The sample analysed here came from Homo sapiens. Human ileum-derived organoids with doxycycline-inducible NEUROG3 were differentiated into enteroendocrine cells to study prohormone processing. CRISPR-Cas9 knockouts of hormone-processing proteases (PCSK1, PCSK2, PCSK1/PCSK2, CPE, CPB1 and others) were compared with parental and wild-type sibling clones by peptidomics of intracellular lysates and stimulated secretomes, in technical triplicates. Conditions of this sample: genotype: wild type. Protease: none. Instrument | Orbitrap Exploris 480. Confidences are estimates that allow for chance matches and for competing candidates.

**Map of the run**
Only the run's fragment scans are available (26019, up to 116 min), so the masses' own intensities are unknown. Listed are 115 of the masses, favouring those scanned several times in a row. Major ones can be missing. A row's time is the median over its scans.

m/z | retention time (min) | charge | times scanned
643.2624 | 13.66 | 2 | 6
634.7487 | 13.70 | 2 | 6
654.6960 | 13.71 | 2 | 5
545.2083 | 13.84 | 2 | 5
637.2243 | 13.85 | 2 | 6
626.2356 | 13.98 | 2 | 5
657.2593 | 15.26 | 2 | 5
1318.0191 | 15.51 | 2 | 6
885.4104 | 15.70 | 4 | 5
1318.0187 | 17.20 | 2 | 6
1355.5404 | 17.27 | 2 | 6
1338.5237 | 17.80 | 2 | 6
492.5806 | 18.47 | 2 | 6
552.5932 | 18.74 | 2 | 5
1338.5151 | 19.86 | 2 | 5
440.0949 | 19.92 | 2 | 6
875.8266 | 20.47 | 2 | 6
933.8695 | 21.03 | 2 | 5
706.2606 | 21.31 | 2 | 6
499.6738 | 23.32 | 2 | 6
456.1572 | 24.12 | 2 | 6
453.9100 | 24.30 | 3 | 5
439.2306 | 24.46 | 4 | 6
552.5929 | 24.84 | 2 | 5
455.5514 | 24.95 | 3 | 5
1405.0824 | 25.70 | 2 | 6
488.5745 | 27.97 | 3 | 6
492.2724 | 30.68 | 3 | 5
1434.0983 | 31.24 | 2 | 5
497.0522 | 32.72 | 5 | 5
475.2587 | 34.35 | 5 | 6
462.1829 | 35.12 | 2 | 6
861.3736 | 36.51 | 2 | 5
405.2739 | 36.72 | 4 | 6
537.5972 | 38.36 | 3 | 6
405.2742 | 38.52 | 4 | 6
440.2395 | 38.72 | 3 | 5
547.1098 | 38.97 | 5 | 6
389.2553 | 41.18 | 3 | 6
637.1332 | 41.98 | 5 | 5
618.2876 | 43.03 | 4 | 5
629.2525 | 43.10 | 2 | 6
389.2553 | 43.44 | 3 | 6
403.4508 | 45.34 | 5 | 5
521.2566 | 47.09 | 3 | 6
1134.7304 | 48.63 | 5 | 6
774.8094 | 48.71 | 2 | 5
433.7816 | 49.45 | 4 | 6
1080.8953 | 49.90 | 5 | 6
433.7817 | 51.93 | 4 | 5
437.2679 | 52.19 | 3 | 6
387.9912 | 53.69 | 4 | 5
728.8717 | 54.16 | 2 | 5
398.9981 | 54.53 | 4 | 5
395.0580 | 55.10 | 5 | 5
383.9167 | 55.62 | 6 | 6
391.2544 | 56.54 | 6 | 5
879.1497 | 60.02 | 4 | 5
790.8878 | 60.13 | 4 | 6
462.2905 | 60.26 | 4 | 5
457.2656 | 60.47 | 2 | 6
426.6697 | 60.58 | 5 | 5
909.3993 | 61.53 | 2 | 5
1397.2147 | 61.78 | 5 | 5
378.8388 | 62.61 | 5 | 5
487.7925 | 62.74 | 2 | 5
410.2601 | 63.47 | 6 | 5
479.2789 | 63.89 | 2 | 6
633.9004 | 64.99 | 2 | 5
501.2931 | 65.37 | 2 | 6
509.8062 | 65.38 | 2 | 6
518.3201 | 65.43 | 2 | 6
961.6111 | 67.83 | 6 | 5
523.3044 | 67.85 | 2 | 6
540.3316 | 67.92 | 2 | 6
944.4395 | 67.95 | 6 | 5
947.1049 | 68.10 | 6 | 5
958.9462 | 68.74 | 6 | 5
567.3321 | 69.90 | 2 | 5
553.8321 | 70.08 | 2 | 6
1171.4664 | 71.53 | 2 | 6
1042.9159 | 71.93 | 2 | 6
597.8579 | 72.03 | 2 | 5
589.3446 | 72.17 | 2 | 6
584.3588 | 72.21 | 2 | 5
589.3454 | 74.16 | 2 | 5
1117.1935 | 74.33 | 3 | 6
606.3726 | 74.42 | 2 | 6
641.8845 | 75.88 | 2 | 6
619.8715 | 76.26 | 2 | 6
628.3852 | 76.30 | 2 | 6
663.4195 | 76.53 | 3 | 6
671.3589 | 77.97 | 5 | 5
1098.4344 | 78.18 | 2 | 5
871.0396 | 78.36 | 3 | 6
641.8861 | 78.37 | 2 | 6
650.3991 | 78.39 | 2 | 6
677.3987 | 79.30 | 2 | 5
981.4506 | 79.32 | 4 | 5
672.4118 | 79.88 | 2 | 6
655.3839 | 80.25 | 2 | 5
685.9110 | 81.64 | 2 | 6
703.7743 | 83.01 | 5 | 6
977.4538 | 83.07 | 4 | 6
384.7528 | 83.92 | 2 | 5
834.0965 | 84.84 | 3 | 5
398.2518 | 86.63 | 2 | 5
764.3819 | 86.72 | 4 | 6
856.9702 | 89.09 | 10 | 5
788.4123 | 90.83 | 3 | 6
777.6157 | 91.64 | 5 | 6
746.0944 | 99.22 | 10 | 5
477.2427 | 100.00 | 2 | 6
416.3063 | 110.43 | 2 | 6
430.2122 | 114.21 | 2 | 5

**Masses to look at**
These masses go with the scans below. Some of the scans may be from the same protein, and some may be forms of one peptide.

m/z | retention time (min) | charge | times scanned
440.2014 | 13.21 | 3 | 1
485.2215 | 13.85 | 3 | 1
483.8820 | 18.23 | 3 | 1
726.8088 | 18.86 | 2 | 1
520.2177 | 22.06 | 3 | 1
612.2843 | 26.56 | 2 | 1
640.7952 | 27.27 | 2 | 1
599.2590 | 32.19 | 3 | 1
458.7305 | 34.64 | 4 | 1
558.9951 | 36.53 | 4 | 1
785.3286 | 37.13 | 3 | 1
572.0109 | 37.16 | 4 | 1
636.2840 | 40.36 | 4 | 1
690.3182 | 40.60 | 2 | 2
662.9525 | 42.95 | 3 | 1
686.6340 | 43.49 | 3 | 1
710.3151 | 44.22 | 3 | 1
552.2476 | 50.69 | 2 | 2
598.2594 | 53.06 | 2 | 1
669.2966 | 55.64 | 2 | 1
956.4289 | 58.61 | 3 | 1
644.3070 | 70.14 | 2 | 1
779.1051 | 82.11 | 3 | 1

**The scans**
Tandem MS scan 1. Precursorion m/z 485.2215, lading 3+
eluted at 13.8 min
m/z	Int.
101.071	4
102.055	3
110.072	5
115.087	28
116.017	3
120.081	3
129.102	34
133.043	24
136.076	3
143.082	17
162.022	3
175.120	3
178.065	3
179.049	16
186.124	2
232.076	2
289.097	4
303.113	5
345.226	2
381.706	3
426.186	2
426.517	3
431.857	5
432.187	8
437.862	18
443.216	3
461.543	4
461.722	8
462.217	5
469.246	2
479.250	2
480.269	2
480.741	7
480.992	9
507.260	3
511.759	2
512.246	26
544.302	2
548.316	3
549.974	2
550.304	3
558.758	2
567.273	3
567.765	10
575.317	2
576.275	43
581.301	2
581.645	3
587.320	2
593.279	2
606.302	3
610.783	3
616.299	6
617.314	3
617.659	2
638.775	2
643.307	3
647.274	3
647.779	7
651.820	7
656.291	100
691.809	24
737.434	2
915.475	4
Marked peaks:
175.120  y_1+
345.226  y_3+
606.302  y_5+
381.706  y_6++
461.722  y_7++
512.246  y_8++
576.275  y_9++
656.291  y_10++
437.862  y_10+++
691.809  y_11++
461.543  y_11+++
143.082  b_2+
303.113  b_3+
567.273  y_9-H2O++
567.765  y_9-NH3++
647.779  y_10-NH3++
115.087  a_2+
232.076  internal AC[Carbamidomethyl]
289.097  internal C[Carbamidomethyl]Q
101.071  Imm-Q
133.043  Imm-C(cam)
Proposed sequence: AAC[Carbamidomethyl]QTC[Carbamidomethyl]RC[Carbamidomethyl]TLGR (0.99)

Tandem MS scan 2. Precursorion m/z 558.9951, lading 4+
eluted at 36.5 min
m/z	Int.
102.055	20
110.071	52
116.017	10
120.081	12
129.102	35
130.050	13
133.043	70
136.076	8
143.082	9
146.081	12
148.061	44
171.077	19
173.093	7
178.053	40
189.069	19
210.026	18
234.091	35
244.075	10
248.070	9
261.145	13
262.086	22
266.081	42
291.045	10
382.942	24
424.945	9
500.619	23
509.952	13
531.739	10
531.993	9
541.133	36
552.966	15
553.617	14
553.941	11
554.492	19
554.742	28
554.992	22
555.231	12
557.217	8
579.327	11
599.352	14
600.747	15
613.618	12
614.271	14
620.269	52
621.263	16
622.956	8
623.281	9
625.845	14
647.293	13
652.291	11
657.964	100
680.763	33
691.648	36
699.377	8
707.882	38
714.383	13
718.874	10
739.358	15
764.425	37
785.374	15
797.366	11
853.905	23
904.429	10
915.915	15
Marked peaks:
266.081  y_2+
557.217  y_5+
600.747  y_10++
680.763  y_11++
620.269  y_15+++
657.964  y_16+++
691.648  y_17+++
262.086  b_2+
915.915  b_15++
248.070  y_2-H2O+
244.075  b_2-H2O+
623.281  b_10-H2O++
133.043  a_1+
234.091  a_2+
554.492  p-H2O++++
554.742  p-NH3++++
102.055  Imm-E
110.071  Imm-H
554.992  p-NH3++++ iso1
Proposed sequence: C[Carbamidomethyl]TLGRWVC[Carbamidomethyl]TERPC[Carbamidomethyl]PGHC[Carbamidomethyl]S (0.90)

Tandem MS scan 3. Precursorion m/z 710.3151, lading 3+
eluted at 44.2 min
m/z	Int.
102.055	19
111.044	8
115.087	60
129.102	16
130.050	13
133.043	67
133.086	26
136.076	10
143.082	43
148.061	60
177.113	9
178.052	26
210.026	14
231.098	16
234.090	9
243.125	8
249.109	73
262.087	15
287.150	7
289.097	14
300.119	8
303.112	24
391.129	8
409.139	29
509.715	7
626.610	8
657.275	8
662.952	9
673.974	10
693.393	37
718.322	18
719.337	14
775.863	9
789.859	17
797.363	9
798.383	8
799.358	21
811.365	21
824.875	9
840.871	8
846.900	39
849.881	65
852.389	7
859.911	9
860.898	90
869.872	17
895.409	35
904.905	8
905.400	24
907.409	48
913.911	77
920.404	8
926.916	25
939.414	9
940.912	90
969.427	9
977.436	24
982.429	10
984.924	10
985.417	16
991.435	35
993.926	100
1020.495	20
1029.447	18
Against scan 1, this peptide measures about 675.28 Da heavier. Shared peaks include scan 1's b_2+ and b_3+. Moved by the same mass, divided by the ion's charge: scan 1's y_3+ to 1020.495 (y_8+ here), y_6++ to 719.337 (y_11++ here), y_7++ to 799.358 (y_12++ here), y_8++ to 849.881 (y_13++ here), y_9++ to 913.911 (y_14++ here).
Marked peaks:
148.061  y_1+
249.109  y_2+
409.139  y_3+
907.409  y_7+
1020.495  y_8+
719.337  y_11++
799.358  y_12++
849.881  y_13++
913.911  y_14++
993.926  y_15++
662.952  y_15+++
1029.447  y_16++
143.082  b_2+
303.112  b_3+
718.322  b_12++
811.365  b_13++
860.898  b_14++
940.912  b_15++
991.435  b_16++
130.050  y_1-H2O+
231.098  y_2-H2O+
391.129  y_3-H2O+
840.871  y_13-H2O++
904.905  y_14-H2O++
905.400  y_14-NH3++
984.924  y_15-H2O++
985.417  y_15-NH3++
852.389  b_14-NH3++
982.429  b_16-H2O++
115.087  a_2+
234.090  internal TC[Carbamidomethyl]-CO
262.087  internal TC[Carbamidomethyl]
289.097  internal C[Carbamidomethyl]Q
102.055  Imm-E
133.043  Imm-C(cam)
Proposed sequence: AAC[Carbamidomethyl]QTC[Carbamidomethyl]RC[Carbamidomethyl]TLGRWVC[Carbamidomethyl]TE (0.99)

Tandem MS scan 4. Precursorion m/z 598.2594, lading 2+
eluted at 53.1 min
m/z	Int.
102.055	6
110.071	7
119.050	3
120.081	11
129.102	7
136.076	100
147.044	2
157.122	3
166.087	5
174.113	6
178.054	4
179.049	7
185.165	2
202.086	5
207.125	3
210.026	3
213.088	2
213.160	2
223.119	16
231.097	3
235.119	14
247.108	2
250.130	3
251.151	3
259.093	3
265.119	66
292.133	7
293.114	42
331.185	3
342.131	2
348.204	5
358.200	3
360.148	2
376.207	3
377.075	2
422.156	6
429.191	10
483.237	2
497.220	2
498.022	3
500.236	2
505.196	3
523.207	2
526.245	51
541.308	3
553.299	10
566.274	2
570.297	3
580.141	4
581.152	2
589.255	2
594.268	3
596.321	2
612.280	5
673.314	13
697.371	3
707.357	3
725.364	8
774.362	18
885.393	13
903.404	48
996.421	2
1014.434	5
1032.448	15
Marked peaks:
179.049  y_1+
292.133  y_2+
429.191  y_3+
526.245  y_4+
673.314  y_5+
774.362  y_6+
903.404  y_7+
1032.448  y_8+
293.114  b_2+
422.156  b_3+
523.207  b_4+
885.393  y_7-H2O+
1014.434  y_8-H2O+
505.196  b_4-H2O+
500.236  b_8-H2O++
265.119  a_2+
589.255  p-H2O++
207.125  internal PH-CO
213.088  internal ET-H2O
231.097  internal ET
235.119  internal PH
251.151  internal HI
259.093  internal EE
348.204  internal PHI
483.237  internal TFPH
102.055  Imm-E
110.071  Imm-H
120.081  Imm-F
136.076  Imm-Y
Proposed sequence: YEETFPHIC[Carbamidomethyl] (0.99)

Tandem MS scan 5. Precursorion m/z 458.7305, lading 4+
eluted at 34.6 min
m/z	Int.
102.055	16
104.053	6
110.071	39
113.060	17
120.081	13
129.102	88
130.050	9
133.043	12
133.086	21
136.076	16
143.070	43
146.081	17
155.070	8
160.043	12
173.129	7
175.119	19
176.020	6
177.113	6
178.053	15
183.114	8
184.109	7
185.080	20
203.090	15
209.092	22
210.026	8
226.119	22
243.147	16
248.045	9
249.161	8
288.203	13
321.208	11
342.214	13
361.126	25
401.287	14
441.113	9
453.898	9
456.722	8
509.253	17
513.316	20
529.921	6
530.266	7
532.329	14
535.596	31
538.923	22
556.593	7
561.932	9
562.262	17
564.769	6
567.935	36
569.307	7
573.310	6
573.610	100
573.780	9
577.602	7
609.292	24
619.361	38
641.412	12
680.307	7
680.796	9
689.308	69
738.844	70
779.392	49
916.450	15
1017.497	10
Marked peaks:
175.119  y_1+
288.203  y_2+
401.287  y_3+
532.329  y_4+
619.361  y_5+
779.392  y_6+
1017.497  y_8+
509.253  y_8++
573.780  y_9++
609.292  y_10++
689.308  y_11++
738.844  y_12++
535.596  y_13+++
573.610  y_14+++
916.450  b_8+
564.769  y_9-H2O++
680.307  y_11-H2O++
680.796  y_11-NH3++
243.147  internal NK
342.214  internal NKV
102.055  Imm-E
104.053  Imm-M
110.071  Imm-H
133.043  Imm-C(cam)
Proposed sequence: LNKVC[Carbamidomethyl]AETHC[Carbamidomethyl]SMLLR (0.99)

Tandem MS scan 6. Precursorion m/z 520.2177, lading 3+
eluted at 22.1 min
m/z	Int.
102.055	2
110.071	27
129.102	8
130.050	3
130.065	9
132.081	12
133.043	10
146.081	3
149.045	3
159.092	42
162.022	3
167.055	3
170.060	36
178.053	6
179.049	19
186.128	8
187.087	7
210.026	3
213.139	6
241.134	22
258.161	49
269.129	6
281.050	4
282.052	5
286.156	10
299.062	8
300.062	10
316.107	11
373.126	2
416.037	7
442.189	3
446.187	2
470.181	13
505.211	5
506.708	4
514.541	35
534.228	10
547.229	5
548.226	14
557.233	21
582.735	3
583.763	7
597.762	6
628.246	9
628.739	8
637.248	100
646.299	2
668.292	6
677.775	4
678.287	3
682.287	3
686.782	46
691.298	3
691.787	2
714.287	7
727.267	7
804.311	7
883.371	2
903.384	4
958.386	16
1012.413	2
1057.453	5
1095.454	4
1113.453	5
Marked peaks:
179.049  y_1+
316.107  y_2+
373.126  y_3+
470.181  y_4+
727.267  y_6+
883.371  y_7+
442.189  y_7++
1012.413  y_8+
506.708  y_8++
1113.453  y_9+
557.233  y_9++
637.248  y_10++
686.782  y_11++
286.156  b_2+
446.187  b_3+
547.229  b_4+
1095.454  y_9-H2O+
548.226  y_9-H2O++
628.246  y_10-H2O++
628.739  y_10-NH3++
677.775  y_11-H2O++
682.287  b_11-NH3++
258.161  a_2+
514.541  p-NH3+++
102.055  Imm-E
110.071  Imm-H
133.043  Imm-C(cam)
159.092  Imm-W
Proposed sequence: WVC[Carbamidomethyl]TERPC[Carbamidomethyl]PGHC[Carbamidomethyl] (0.99)

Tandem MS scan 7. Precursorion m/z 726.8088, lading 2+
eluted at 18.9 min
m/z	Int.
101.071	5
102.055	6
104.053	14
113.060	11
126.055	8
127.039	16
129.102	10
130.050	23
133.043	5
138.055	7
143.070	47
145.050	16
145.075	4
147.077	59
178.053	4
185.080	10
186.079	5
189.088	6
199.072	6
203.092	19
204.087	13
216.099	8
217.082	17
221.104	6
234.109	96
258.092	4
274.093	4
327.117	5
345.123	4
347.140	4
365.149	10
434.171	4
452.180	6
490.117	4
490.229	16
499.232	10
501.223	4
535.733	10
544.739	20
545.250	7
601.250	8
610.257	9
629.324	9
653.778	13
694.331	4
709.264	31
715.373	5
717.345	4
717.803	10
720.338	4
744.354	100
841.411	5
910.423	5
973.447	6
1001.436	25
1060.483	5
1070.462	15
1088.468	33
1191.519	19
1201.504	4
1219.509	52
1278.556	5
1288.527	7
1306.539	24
Marked peaks:
147.077  y_1+
234.109  y_2+
365.149  y_3+
452.180  y_4+
709.264  y_6+
629.324  b_5+
744.354  b_6+
841.411  b_7+
1001.436  b_8+
501.223  b_8++
1088.468  b_9+
544.739  b_9++
1219.509  b_10+
610.257  b_10++
1306.539  b_11+
653.778  b_11++
130.050  y_1-NH3+
216.099  y_2-H2O+
217.082  y_2-NH3+
347.140  y_3-H2O+
434.171  y_4-H2O+
1070.462  b_9-H2O+
535.733  b_9-H2O++
1201.504  b_10-H2O+
601.250  b_10-H2O++
1288.527  b_11-H2O+
973.447  a_8+
1191.519  a_10+
717.803  p-H2O++
258.092  internal PC[Carbamidomethyl]
345.123  internal PC[Carbamidomethyl]S
101.071  Imm-Q
102.055  Imm-E
104.053  Imm-M
133.043  Imm-C(cam)
Proposed sequence: LERETDPC[Carbamidomethyl]SMSQ (0.99)

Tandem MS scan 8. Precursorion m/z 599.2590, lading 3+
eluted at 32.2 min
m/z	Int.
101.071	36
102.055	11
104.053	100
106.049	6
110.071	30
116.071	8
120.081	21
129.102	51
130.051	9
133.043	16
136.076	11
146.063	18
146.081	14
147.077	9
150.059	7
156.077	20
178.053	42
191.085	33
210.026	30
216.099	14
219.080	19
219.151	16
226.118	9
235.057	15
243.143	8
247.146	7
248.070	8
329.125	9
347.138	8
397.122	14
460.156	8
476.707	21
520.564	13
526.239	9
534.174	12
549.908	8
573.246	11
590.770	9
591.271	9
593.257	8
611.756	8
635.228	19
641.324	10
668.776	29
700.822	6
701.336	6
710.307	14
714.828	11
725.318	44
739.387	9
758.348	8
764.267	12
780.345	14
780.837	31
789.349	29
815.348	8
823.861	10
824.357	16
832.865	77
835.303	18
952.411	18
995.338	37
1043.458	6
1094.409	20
Marked peaks:
150.059  y_1+
397.122  y_3+
635.228  y_5+
764.267  y_6+
835.303  y_7+
995.338  y_8+
1094.409  y_9+
611.756  y_10++
668.776  y_11++
725.318  y_12++
789.349  y_13++
832.865  y_14++
219.080  b_2+
347.138  b_3+
780.345  b_13++
823.861  b_14++
780.837  y_13-NH3++
824.357  y_14-NH3++
329.125  b_3-H2O+
815.348  b_14-NH3++
191.085  a_2+
593.257  p-H2O+++
216.099  internal SQ
248.070  internal C[Carbamidomethyl]S
101.071  Imm-Q
102.055  Imm-E
104.053  Imm-M
110.071  Imm-H
133.043  Imm-C(cam)
Proposed sequence: MSQLNKVC[Carbamidomethyl]AETHC[Carbamidomethyl]SM (0.99)

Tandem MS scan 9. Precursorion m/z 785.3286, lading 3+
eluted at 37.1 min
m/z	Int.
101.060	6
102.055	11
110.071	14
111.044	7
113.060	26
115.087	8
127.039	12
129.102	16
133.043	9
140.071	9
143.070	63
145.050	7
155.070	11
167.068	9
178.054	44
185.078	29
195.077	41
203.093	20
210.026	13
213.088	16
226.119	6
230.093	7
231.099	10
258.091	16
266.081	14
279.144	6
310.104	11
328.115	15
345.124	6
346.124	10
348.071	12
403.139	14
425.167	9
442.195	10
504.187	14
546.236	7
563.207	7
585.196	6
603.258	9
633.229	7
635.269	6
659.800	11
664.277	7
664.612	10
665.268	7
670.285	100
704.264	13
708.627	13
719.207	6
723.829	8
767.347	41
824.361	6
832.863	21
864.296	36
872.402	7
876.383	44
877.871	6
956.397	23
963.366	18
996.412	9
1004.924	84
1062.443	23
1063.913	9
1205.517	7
Marked peaks:
266.081  y_2+
403.139  y_3+
504.187  y_4+
633.229  y_5+
704.264  y_6+
864.296  y_7+
963.366  y_8+
546.236  y_9++
1205.517  y_10+
603.258  y_10++
659.800  y_11++
723.829  y_12++
767.347  y_13++
832.863  y_14++
876.383  y_15++
956.397  y_16++
1004.924  y_17++
670.285  y_17+++
1062.443  y_18++
708.627  y_18+++
231.099  b_2+
346.124  b_3+
824.361  y_14-NH3++
996.412  y_17-NH3++
213.088  b_2-H2O+
328.115  b_3-H2O+
425.167  b_4-H2O+
585.196  b_5-H2O+
102.055  a_1+
258.091  internal PC[Carbamidomethyl]
345.124  internal PC[Carbamidomethyl]S
110.071  Imm-H
133.043  Imm-C(cam)
Proposed sequence: ETDPC[Carbamidomethyl]SMSQLNKVC[Carbamidomethyl]AETHC[Carbamidomethyl]S (0.90)

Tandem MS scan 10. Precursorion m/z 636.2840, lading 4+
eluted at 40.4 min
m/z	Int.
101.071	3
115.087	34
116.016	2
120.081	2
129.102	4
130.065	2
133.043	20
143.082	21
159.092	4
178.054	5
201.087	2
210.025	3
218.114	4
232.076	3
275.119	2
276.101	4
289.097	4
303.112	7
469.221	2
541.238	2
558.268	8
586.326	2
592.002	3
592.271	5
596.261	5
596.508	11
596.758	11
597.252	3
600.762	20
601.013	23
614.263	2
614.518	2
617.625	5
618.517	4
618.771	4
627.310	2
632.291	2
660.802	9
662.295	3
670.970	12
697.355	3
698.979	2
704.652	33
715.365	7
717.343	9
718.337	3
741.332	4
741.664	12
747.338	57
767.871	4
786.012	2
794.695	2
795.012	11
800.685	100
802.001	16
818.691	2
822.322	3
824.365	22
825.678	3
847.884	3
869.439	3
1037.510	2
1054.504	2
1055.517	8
Relative to scan 3, this peptide measures about 413.18 Da heavier. The peaks in common include scan 3's b_2+ and b_3+. Shifted by that mass, divided by the ion's charge: that scan's y_2+ to 662.295 (y_5+ here), y_3+ to 822.322 (y_6+ here), y_15+++ to 800.685 (y_18+++ here).
Marked peaks:
276.101  y_2+
662.295  y_5+
822.322  y_6+
632.291  y_9++
660.802  y_10++
717.343  y_11++
767.871  y_12++
847.884  y_13++
617.625  y_14+++
670.970  y_15+++
704.652  y_16+++
747.338  y_17+++
800.685  y_18+++
600.762  y_18++++
824.365  y_19+++
143.082  b_2+
303.112  b_3+
541.238  b_13+++
115.087  a_2+
275.119  a_3+
232.076  internal AC[Carbamidomethyl]
289.097  internal C[Carbamidomethyl]Q
101.071  Imm-Q
133.043  Imm-C(cam)
159.092  Imm-W
601.013  y_18++++ iso1
Proposed sequence: AAC[Carbamidomethyl]QTC[Carbamidomethyl]RC[Carbamidomethyl]TLGRWVC[Carbamidomethyl]TERPC[Carbamidomethyl] (0.99)
Another precursor seems to contribute: EKGLSAEPGWQA (2+), giving y_2+ 218.114, y_5+ 558.268, b_7+ 715.365, b_9+ 869.439, b_10+ 1055.517

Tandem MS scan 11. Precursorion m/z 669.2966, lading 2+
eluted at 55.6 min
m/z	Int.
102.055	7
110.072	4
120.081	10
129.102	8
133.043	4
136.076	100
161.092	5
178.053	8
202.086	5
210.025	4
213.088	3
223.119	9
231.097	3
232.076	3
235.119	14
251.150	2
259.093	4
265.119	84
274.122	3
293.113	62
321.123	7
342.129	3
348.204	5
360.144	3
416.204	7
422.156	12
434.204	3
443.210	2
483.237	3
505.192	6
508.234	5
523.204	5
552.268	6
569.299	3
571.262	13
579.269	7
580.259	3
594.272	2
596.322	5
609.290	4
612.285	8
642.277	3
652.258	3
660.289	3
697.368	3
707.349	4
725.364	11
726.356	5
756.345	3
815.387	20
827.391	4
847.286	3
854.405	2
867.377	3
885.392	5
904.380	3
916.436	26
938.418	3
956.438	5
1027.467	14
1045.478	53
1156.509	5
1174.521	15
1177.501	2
Relative to scan 4, this peptide measures about 142.07 Da heavier. Recurring here: that scan's b_2+, b_3+ and b_4+. Shifted by that mass: scan 4's y_1+ to 321.123 (y_3+ here), y_2+ to 434.204 (y_4+ here), y_3+ to 571.262 (y_5+ here), y_5+ to 815.387 (y_7+ here), y_6+ to 916.436 (y_8+ here).
Marked peaks:
161.092  y_2+
321.123  y_3+
434.204  y_4+
571.262  y_5+
815.387  y_7+
916.436  y_8+
1045.478  y_9+
1174.521  y_10+
293.113  b_2+
422.156  b_3+
523.204  b_4+
904.380  b_7+
1177.501  b_9+
1027.467  y_9-H2O+
1156.509  y_10-H2O+
505.192  b_4-H2O+
652.258  b_5-H2O+
265.119  a_2+
660.289  p-H2O++
213.088  internal ET-H2O
231.097  internal ET
232.076  internal C[Carbamidomethyl]A
235.119  internal PH
251.150  internal HI
259.093  internal EE
274.122  internal IC[Carbamidomethyl]
348.204  internal PHI
483.237  internal TFPH
508.234  internal PHIC[Carbamidomethyl]
579.269  internal PHIC[Carbamidomethyl]A
102.055  Imm-E
110.072  Imm-H
120.081  Imm-F
133.043  Imm-C(cam)
136.076  Imm-Y
Proposed sequence: YEETFPHIC[Carbamidomethyl]AA (0.99)

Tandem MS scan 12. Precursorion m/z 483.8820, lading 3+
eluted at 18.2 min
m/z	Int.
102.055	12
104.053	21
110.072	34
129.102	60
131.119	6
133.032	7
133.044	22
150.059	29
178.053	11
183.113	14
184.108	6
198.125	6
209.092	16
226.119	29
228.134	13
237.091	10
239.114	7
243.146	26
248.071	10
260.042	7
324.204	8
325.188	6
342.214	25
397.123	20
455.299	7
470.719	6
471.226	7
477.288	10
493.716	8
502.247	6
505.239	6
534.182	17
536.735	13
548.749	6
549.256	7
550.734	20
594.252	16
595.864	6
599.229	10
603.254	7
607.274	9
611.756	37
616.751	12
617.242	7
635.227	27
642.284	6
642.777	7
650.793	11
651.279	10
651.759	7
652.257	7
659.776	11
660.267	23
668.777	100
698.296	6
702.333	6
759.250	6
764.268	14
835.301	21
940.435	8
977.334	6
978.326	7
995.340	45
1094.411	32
Relative to scan 8, this peptide measures about 346.13 Da lighter. Shared peaks include scan 8's y_3+, y_5+, y_6+, y_7+, y_8+, y_9+, y_10++ and y_11++. Moved by the same mass, divided by the ion's charge: scan 8's b_13++ to 607.274 (b_10++ here), b_14++ to 650.793 (b_11++ here).
Marked peaks:
150.059  y_1+
237.091  y_2+
397.123  y_3+
534.182  y_4+
635.227  y_5+
764.268  y_6+
835.301  y_7+
995.340  y_8+
1094.411  y_9+
611.756  y_10++
668.777  y_11++
228.134  b_2+
455.299  b_4+
607.274  b_10++
650.793  b_11++
977.334  y_8-H2O+
659.776  y_11-H2O++
660.267  y_11-NH3++
642.284  b_11-NH3++
239.114  internal TH
243.146  internal NK
248.071  internal C[Carbamidomethyl]S
342.214  internal NKV
502.247  internal NKVC[Carbamidomethyl]
102.055  Imm-E
104.053  Imm-M
110.072  Imm-H
133.044  Imm-C(cam)
Proposed sequence: LNKVC[Carbamidomethyl]AETHC[Carbamidomethyl]SM (0.99)

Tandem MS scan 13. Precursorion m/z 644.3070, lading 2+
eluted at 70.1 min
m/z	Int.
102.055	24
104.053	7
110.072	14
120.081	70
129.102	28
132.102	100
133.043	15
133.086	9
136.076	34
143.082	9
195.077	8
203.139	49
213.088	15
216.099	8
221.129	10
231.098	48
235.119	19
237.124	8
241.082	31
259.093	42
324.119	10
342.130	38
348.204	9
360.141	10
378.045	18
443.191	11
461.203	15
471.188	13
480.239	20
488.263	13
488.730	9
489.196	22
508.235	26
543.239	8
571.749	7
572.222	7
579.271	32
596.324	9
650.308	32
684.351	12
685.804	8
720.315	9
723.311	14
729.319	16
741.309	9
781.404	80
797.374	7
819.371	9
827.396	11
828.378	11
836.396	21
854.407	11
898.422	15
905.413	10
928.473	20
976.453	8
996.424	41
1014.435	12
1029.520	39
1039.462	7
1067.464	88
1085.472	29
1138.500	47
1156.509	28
Marked peaks:
132.102  y_1+
203.139  y_2+
684.351  y_6+
781.404  y_7+
928.473  y_8+
1029.520  y_9+
259.093  b_2+
360.141  b_3+
854.407  b_7+
1014.435  b_8+
1085.472  b_9+
543.239  b_9++
1156.509  b_10+
241.082  b_2-H2O+
342.130  b_3-H2O+
489.196  b_4-H2O+
723.311  b_6-H2O+
836.396  b_7-H2O+
996.424  b_8-H2O+
1067.464  b_9-H2O+
1138.500  b_10-H2O+
102.055  a_1+
231.098  a_2+
143.082  internal AA
235.119  internal PH
348.204  internal PHI
508.235  internal PHIC[Carbamidomethyl]
579.271  internal PHIC[Carbamidomethyl]A
650.308  internal PHIC[Carbamidomethyl]AA
110.072  Imm-H
120.081  Imm-F
133.043  Imm-C(cam)
Proposed sequence: EETFPHIC[Carbamidomethyl]AAL (0.99)

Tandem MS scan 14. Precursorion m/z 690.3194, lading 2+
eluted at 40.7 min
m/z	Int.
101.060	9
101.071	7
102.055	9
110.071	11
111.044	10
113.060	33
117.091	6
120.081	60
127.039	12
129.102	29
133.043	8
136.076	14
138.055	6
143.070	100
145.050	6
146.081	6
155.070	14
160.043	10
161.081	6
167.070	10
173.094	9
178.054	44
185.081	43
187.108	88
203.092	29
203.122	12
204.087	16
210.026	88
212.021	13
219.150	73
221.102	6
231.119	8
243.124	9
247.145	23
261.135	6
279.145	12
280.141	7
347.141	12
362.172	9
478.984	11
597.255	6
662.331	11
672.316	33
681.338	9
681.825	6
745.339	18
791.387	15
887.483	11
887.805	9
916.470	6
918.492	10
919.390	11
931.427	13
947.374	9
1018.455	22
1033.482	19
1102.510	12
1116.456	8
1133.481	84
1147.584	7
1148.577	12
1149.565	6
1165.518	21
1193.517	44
Marked peaks:
187.108  y_2+
347.141  y_3+
745.339  y_7+
931.427  y_8+
1018.455  y_9+
1133.481  y_10+
247.145  b_2+
362.172  b_3+
791.387  b_6+
1033.482  b_9+
1193.517  b_10+
597.255  b_10++
1116.456  y_10-NH3+
219.150  a_2+
1165.518  a_10+
120.081  Imm-F
133.043  Imm-C(cam)
Proposed sequence: FVDSWRAGNC[Carbamidomethyl]PA (0.90)

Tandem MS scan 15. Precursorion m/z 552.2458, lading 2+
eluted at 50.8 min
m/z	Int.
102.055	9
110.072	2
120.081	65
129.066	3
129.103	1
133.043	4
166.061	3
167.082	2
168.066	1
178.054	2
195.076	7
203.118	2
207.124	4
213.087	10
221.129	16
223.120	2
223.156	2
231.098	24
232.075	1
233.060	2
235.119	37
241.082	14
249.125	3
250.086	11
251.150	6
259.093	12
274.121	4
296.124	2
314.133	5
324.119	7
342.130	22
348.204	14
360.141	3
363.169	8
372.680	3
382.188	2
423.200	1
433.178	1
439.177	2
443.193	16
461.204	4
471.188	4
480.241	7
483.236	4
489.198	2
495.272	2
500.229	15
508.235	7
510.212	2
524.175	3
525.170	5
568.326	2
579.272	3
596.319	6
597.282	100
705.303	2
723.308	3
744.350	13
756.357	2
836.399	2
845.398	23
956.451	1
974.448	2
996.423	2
Relative to scan 13, the neutral mass is about 184.12 Da lighter. Shared peaks include scan 13's b_2+ and b_3+. Shifted by that mass: that scan's y_6+ to 500.229 (y_4+ here), y_7+ to 597.282 (y_5+ here), y_8+ to 744.350 (y_6+ here), y_9+ to 845.398 (y_7+ here).
Marked peaks:
250.086  y_2+
363.169  y_3+
500.229  y_4+
597.282  y_5+
744.350  y_6+
372.680  y_6++
845.398  y_7+
423.200  y_7++
974.448  y_8+
259.093  b_2+
360.141  b_3+
232.075  y_2-H2O+
241.082  b_2-H2O+
342.130  b_3-H2O+
489.198  b_4-H2O+
723.308  b_6-H2O+
836.399  b_7-H2O+
996.423  b_8-H2O+
102.055  a_1+
231.098  a_2+
207.124  internal PH-CO
221.129  internal TF-CO
223.156  internal HI-CO
235.119  internal PH
249.125  internal TF
251.150  internal HI
274.121  internal IC[Carbamidomethyl]
348.204  internal PHI
382.188  internal FPH
483.236  internal TFPH
495.272  internal FPHI
508.235  internal PHIC[Carbamidomethyl]
110.072  Imm-H
120.081  Imm-F
133.043  Imm-C(cam)
Proposed sequence: EETFPHIC[Carbamidomethyl]A (0.99)

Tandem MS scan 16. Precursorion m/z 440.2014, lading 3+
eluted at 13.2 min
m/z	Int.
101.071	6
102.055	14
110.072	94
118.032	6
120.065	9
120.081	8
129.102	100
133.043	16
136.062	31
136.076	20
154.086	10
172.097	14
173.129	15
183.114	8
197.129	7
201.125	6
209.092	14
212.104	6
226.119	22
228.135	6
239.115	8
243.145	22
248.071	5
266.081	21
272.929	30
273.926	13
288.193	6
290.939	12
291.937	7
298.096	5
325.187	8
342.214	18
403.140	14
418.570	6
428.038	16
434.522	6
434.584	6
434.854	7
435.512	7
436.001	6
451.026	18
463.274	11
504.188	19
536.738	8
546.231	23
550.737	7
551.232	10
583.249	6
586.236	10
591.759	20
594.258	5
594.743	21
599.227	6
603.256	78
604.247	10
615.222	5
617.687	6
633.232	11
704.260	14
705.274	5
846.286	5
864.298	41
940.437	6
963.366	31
Relative to scan 12, this peptide measures about 131.04 Da lighter. Recurring here: scan 12's b_2+. Shifted by that mass: that scan's y_3+ to 266.081 (y_2+ here), y_4+ to 403.140 (y_3+ here), y_5+ to 504.188 (y_4+ here), y_6+ to 633.232 (y_5+ here), y_8+ to 864.298 (y_7+ here).
Marked peaks:
266.081  y_2+
403.140  y_3+
504.188  y_4+
633.232  y_5+
864.298  y_7+
963.366  y_8+
546.231  y_9++
603.256  y_10++
228.135  b_2+
248.071  y_2-H2O+
615.222  y_5-H2O+
846.286  y_7-H2O+
594.743  y_10-NH3++
434.522  p-NH3+++
342.214  internal NKV
102.055  Imm-E
110.072  Imm-H
133.043  Imm-C(cam)
434.854  p-NH3+++ iso1
Proposed sequence: LNKVC[Carbamidomethyl]AETHC[Carbamidomethyl]S (0.99)

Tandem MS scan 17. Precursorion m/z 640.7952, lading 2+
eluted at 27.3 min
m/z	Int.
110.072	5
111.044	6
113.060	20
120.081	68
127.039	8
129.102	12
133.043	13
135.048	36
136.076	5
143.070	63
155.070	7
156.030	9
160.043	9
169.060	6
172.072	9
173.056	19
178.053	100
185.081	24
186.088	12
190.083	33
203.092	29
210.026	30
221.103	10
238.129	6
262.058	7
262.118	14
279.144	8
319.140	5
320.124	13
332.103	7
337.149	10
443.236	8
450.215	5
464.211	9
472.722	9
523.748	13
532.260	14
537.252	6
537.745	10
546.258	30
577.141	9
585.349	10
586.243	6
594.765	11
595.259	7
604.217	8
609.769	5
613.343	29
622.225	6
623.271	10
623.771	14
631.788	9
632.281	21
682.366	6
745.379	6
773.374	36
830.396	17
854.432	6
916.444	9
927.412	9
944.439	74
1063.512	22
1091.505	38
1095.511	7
Marked peaks:
190.083  y_2+
337.149  y_3+
1095.511  y_10+
186.088  b_2+
443.236  b_4+
613.343  b_6+
773.374  b_7+
830.396  b_8+
944.439  b_9+
472.722  b_9++
1091.505  b_10+
546.258  b_10++
172.072  y_2-H2O+
173.056  y_2-NH3+
319.140  y_3-H2O+
320.124  y_3-NH3+
169.060  b_2-NH3+
927.412  b_9-NH3+
464.211  b_9-NH3++
537.252  b_10-H2O++
537.745  b_10-NH3++
594.765  b_11-NH3++
585.349  a_6+
745.379  a_7+
916.444  a_9+
1063.512  a_10+
631.788  p-H2O++
632.281  p-NH3++
262.118  internal NF
332.103  internal C[Carbamidomethyl]GN
120.081  Imm-F
133.043  Imm-C(cam)
Proposed sequence: GQTRGLC[Carbamidomethyl]GNFNG (0.99)

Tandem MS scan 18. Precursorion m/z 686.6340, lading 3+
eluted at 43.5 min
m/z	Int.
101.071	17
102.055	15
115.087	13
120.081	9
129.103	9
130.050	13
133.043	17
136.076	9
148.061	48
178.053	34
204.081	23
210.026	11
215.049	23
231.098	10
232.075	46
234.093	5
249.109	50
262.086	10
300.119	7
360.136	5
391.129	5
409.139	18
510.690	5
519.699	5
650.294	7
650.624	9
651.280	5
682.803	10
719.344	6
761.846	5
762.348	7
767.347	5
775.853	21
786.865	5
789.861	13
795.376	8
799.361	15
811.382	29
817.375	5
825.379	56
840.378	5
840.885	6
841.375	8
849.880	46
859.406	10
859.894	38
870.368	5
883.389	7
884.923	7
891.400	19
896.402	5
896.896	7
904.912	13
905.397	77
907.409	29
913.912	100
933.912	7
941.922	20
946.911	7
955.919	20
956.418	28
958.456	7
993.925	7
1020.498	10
Compared with scan 3, this peptide measures about 71.04 Da lighter. The peaks in common include that scan's y_3+, y_7+, y_8+, y_11++, y_12++, y_13++, y_14++ and y_15++. Shifted by that mass, divided by the ion's charge: scan 3's b_3+ to 232.075 (b_2+ here), b_12++ to 682.803 (b_11++ here), b_13++ to 775.853 (b_12++ here), b_14++ to 825.379 (b_13++ here), b_15++ to 905.397 (b_14++ here).
Marked peaks:
148.061  y_1+
249.109  y_2+
409.139  y_3+
907.409  y_7+
1020.498  y_8+
719.344  y_11++
799.361  y_12++
849.880  y_13++
913.912  y_14++
993.925  y_15++
232.075  b_2+
360.136  b_3+
519.699  b_8++
682.803  b_11++
775.853  b_12++
825.379  b_13++
905.397  b_14++
955.919  b_15++
130.050  y_1-H2O+
231.098  y_2-H2O+
391.129  y_3-H2O+
840.885  y_13-H2O++
841.375  y_13-NH3++
904.912  y_14-H2O++
510.690  b_8-H2O++
946.911  b_15-H2O++
204.081  a_2+
234.093  internal TC[Carbamidomethyl]-CO
262.086  internal TC[Carbamidomethyl]
101.071  Imm-Q
102.055  Imm-E
133.043  Imm-C(cam)
956.418  b_15++ iso1
Proposed sequence: AC[Carbamidomethyl]QTC[Carbamidomethyl]RC[Carbamidomethyl]TLGRWVC[Carbamidomethyl]TE (0.99)

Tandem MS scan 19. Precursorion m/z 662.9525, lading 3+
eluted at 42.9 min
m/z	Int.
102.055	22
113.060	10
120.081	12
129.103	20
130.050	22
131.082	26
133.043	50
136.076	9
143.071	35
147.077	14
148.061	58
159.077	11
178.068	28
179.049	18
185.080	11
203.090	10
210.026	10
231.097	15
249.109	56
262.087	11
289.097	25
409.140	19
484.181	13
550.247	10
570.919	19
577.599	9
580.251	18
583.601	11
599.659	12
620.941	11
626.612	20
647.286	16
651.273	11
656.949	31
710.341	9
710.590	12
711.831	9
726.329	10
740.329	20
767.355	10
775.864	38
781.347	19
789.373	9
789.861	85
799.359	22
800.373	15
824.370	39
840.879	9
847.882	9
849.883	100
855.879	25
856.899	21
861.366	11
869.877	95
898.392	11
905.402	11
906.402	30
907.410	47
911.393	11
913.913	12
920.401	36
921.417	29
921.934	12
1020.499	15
Against scan 18, the neutral mass is about 71.04 Da lighter. The peaks in common include that scan's y_1+, y_2+, y_3+, y_7+, y_8+, y_12++, y_13++ and y_14++. Shifted by that mass, divided by the ion's charge: scan 18's b_3+ to 289.097 (b_2+ here), b_8++ to 484.181 (b_7++ here), b_11++ to 647.286 (b_10++ here), b_12++ to 740.329 (b_11++ here), b_13++ to 789.861 (b_12++ here).
Marked peaks:
148.061  y_1+
249.109  y_2+
409.140  y_3+
907.410  y_7+
1020.499  y_8+
799.359  y_12++
849.883  y_13++
913.913  y_14++
289.097  b_2+
484.181  b_7++
647.286  b_10++
740.329  b_11++
789.861  b_12++
869.877  b_13++
920.401  b_14++
130.050  y_1-H2O+
231.097  y_2-H2O+
710.341  y_11-H2O++
840.879  y_13-H2O++
905.402  y_14-NH3++
781.347  b_12-NH3++
861.366  b_13-NH3++
911.393  b_14-H2O++
133.043  a_1+
656.949  p-H2O+++
262.087  internal TC[Carbamidomethyl]
102.055  Imm-E
Proposed sequence: C[Carbamidomethyl]QTC[Carbamidomethyl]RC[Carbamidomethyl]TLGRWVC[Carbamidomethyl]TE (0.99)

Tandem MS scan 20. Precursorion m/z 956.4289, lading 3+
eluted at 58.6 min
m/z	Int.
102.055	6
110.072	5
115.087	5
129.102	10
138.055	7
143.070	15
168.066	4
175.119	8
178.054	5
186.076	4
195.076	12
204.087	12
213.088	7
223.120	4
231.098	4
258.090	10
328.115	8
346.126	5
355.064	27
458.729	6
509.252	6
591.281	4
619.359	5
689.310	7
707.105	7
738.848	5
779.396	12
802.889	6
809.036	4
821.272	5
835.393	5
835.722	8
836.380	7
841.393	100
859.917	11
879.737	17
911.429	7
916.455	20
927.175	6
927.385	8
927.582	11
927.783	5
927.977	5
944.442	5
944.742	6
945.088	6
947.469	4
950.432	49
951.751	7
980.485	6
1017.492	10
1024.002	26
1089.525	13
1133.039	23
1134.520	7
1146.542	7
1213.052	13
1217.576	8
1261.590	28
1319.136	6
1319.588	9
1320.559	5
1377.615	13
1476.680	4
Relative to scan 9, the neutral mass is about 513.30 Da heavier. Recurring here: scan 9's b_2+ and b_3+. Shifted by that mass: that scan's y_2+ to 779.396 (y_6+ here), y_3+ to 916.455 (y_7+ here), y_4+ to 1017.492 (y_8+ here), y_5+ to 1146.542 (y_9+ here), y_6+ to 1217.576 (y_10+ here).
Marked peaks:
175.119  y_1+
619.359  y_5+
779.396  y_6+
916.455  y_7+
458.729  y_7++
1017.492  y_8+
509.252  y_8++
1146.542  y_9+
1217.576  y_10+
1377.615  y_11+
689.310  y_11++
1476.680  y_12+
738.848  y_12++
802.889  y_13++
859.917  y_14++
980.485  y_16++
1024.002  y_17++
1089.525  y_18++
1133.039  y_19++
1213.052  y_20++
1261.590  y_21++
841.393  y_21+++
879.737  y_22+++
231.098  b_2+
346.126  b_3+
821.272  b_7+
213.088  b_2-H2O+
328.115  b_3-H2O+
102.055  a_1+
950.432  p-H2O+++
258.090  internal PC[Carbamidomethyl]
110.072  Imm-H
Proposed sequence: ETDPC[Carbamidomethyl]SMSQLNKVC[Carbamidomethyl]AETHC[Carbamidomethyl]SMLLR (0.99)

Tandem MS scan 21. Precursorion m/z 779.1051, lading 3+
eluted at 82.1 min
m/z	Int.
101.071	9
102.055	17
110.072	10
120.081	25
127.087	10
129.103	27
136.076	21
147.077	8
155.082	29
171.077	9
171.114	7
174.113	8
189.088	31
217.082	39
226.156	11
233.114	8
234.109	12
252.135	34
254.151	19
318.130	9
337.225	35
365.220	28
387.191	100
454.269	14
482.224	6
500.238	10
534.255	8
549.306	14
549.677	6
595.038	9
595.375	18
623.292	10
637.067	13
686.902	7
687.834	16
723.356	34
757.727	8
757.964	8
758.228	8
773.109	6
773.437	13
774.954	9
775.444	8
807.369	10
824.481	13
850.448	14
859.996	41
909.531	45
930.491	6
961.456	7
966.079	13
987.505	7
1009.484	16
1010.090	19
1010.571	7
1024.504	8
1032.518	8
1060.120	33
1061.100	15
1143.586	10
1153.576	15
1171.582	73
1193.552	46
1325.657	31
Marked peaks:
147.077  y_1+
234.109  y_2+
824.481  y_14++
859.996  y_15++
909.531  y_16++
966.079  y_17++
1060.120  y_19++
217.082  b_2+
318.130  b_3+
500.238  b_5-H2O+
189.088  a_2+
101.071  Imm-Q
102.055  Imm-E
136.076  Imm-Y
Proposed sequence: SETSLVAVVYLSRQDKIVISQ (0.90)
Another precursor seems to contribute: GPPIPSPGFSSFPGVD (2+), giving b_2+ 155.082, y_2+ 233.114, b_3+ 252.135, b_4+ 365.220, y_4+ 387.191, y_5+ 534.255, b_6+ 549.306, b_9+ 850.448, b_12+ 1171.582, y_12+ 1193.552, b_14+ 1325.657

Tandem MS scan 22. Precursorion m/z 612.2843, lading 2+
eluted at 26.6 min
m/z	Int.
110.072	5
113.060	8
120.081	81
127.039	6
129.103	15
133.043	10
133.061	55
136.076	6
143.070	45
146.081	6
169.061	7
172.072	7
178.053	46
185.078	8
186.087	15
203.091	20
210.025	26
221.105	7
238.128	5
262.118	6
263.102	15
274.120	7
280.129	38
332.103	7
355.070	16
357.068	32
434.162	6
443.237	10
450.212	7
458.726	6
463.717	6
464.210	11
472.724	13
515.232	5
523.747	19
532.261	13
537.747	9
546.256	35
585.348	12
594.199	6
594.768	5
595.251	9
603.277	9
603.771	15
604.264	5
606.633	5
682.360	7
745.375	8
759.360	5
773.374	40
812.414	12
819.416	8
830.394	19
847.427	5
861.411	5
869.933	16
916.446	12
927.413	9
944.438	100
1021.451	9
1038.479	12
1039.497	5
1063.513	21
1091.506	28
Relative to scan 17, the neutral mass is about 57.02 Da lighter. The peaks in common include that scan's b_2+, b_4+, b_7+, b_8+, b_9+, b_9++, b_10+ and b_10++. Shifted by that mass: scan 17's y_2+ to 133.061 (y_1+ here), y_3+ to 280.129 (y_2+ here), y_10+ to 1038.479 (y_9+ here).
Marked peaks:
133.061  y_1+
280.129  y_2+
1038.479  y_9+
186.087  b_2+
443.237  b_4+
773.374  b_7+
830.394  b_8+
944.438  b_9+
472.724  b_9++
1091.506  b_10+
546.256  b_10++
262.118  y_2-H2O+
263.102  y_2-NH3+
594.199  y_5-NH3+
1021.451  y_9-NH3+
169.061  b_2-NH3+
927.413  b_9-NH3+
463.717  b_9-H2O++
464.210  b_9-NH3++
537.747  b_10-NH3++
745.375  a_7+
916.446  a_9+
1063.513  a_10+
603.277  p-H2O++
603.771  p-NH3++
172.072  internal GN
274.120  internal LC[Carbamidomethyl]
332.103  internal C[Carbamidomethyl]GN
120.081  Imm-F
133.043  Imm-C(cam)
Proposed sequence: GQTRGLC[Carbamidomethyl]GNFN (0.99)

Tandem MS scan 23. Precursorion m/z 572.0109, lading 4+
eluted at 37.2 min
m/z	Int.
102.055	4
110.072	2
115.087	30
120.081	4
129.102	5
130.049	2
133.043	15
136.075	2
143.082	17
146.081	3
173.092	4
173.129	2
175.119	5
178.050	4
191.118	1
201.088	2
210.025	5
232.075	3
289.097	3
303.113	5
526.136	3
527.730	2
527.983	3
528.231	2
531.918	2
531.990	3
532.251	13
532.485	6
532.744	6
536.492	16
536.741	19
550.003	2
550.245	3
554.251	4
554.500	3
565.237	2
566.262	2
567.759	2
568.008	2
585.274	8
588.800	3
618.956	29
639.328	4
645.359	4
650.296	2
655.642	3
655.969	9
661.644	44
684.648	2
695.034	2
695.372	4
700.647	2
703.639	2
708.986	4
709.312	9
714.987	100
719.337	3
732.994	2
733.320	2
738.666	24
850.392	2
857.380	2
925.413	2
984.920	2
Relative to scan 3, this peptide measures about 156.09 Da heavier. The peaks in common include scan 3's b_2+ and b_3+. Shifted by that mass, divided by the ion's charge: that scan's y_3+ to 565.237 (y_4+ here), y_15+++ to 714.987 (y_16+++ here).
Marked peaks:
175.119  y_1+
565.237  y_4+
850.392  y_6+
588.800  y_9++
639.328  y_10++
719.337  y_11++
585.274  y_13+++
618.956  y_14+++
661.644  y_15+++
714.987  y_16+++
536.492  y_16++++
738.666  y_17+++
554.251  y_17++++
143.082  b_2+
303.113  b_3+
709.312  b_12-H2O++
115.087  a_2+
567.759  p-NH3++++
232.075  internal AC[Carbamidomethyl]
289.097  internal C[Carbamidomethyl]Q
102.055  Imm-E
133.043  Imm-C(cam)
536.741  y_16++++ iso1
554.500  y_17++++ iso1
568.008  p-NH3++++ iso1
Proposed sequence: AAC[Carbamidomethyl]QTC[Carbamidomethyl]RC[Carbamidomethyl]TLGRWVC[Carbamidomethyl]TER (0.99)

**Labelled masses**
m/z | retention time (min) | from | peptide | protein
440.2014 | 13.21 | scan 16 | LNKVC[Carbamidomethyl]AETHC[Carbamidomethyl]S | MUC6
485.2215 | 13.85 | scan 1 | AAC[Carbamidomethyl]QTC[Carbamidomethyl]RC[Carbamidomethyl]TLGR | MUC6
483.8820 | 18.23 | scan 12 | LNKVC[Carbamidomethyl]AETHC[Carbamidomethyl]SM | MUC6
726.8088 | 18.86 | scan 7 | LERETDPC[Carbamidomethyl]SMSQ | MUC6
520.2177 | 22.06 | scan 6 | WVC[Carbamidomethyl]TERPC[Carbamidomethyl]PGHC[Carbamidomethyl] | MUC6
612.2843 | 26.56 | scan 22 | GQTRGLC[Carbamidomethyl]GNFN | MUC6
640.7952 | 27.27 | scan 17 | GQTRGLC[Carbamidomethyl]GNFNG | MUC6
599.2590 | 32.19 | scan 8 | MSQLNKVC[Carbamidomethyl]AETHC[Carbamidomethyl]SM | MUC6
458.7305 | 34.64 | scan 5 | LNKVC[Carbamidomethyl]AETHC[Carbamidomethyl]SMLLR | MUC6
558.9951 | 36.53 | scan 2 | C[Carbamidomethyl]TLGRWVC[Carbamidomethyl]TERPC[Carbamidomethyl]PGHC[Carbamidomethyl]S | MUC6
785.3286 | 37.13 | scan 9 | ETDPC[Carbamidomethyl]SMSQLNKVC[Carbamidomethyl]AETHC[Carbamidomethyl]S | MUC6
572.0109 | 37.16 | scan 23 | AAC[Carbamidomethyl]QTC[Carbamidomethyl]RC[Carbamidomethyl]TLGRWVC[Carbamidomethyl]TER | MUC6
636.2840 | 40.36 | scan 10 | AAC[Carbamidomethyl]QTC[Carbamidomethyl]RC[Carbamidomethyl]TLGRWVC[Carbamidomethyl]TERPC[Carbamidomethyl] | MUC6
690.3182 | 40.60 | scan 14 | FVDSWRAGNC[Carbamidomethyl]PA | MUC6
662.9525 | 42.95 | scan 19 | C[Carbamidomethyl]QTC[Carbamidomethyl]RC[Carbamidomethyl]TLGRWVC[Carbamidomethyl]TE | MUC6
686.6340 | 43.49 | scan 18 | AC[Carbamidomethyl]QTC[Carbamidomethyl]RC[Carbamidomethyl]TLGRWVC[Carbamidomethyl]TE | MUC6
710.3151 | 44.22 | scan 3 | AAC[Carbamidomethyl]QTC[Carbamidomethyl]RC[Carbamidomethyl]TLGRWVC[Carbamidomethyl]TE | MUC6
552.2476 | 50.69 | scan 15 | EETFPHIC[Carbamidomethyl]A | MUC6
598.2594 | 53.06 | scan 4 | YEETFPHIC[Carbamidomethyl] | MUC6
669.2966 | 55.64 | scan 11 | YEETFPHIC[Carbamidomethyl]AA | MUC6
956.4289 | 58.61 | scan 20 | ETDPC[Carbamidomethyl]SMSQLNKVC[Carbamidomethyl]AETHC[Carbamidomethyl]SMLLR | MUC6
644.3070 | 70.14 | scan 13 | EETFPHIC[Carbamidomethyl]AAL | MUC6
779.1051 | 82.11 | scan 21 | SETSLVAVVYLSRQDKIVISQ | MUC6

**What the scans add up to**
- Scans 1, 2, 3, 4, 5, 6, 7, 8, 9, 10, 11, 12, 13, 14, 15, 16, 17, 18, 19, 20, 21, 22 and 23: 23 peptides of Mucin-6 (MUC6, Q6W4X9). These scans cover residues 374-398, 447-467, 527-538, 558-569, 571-597 and 625-636 of its 2439 residues.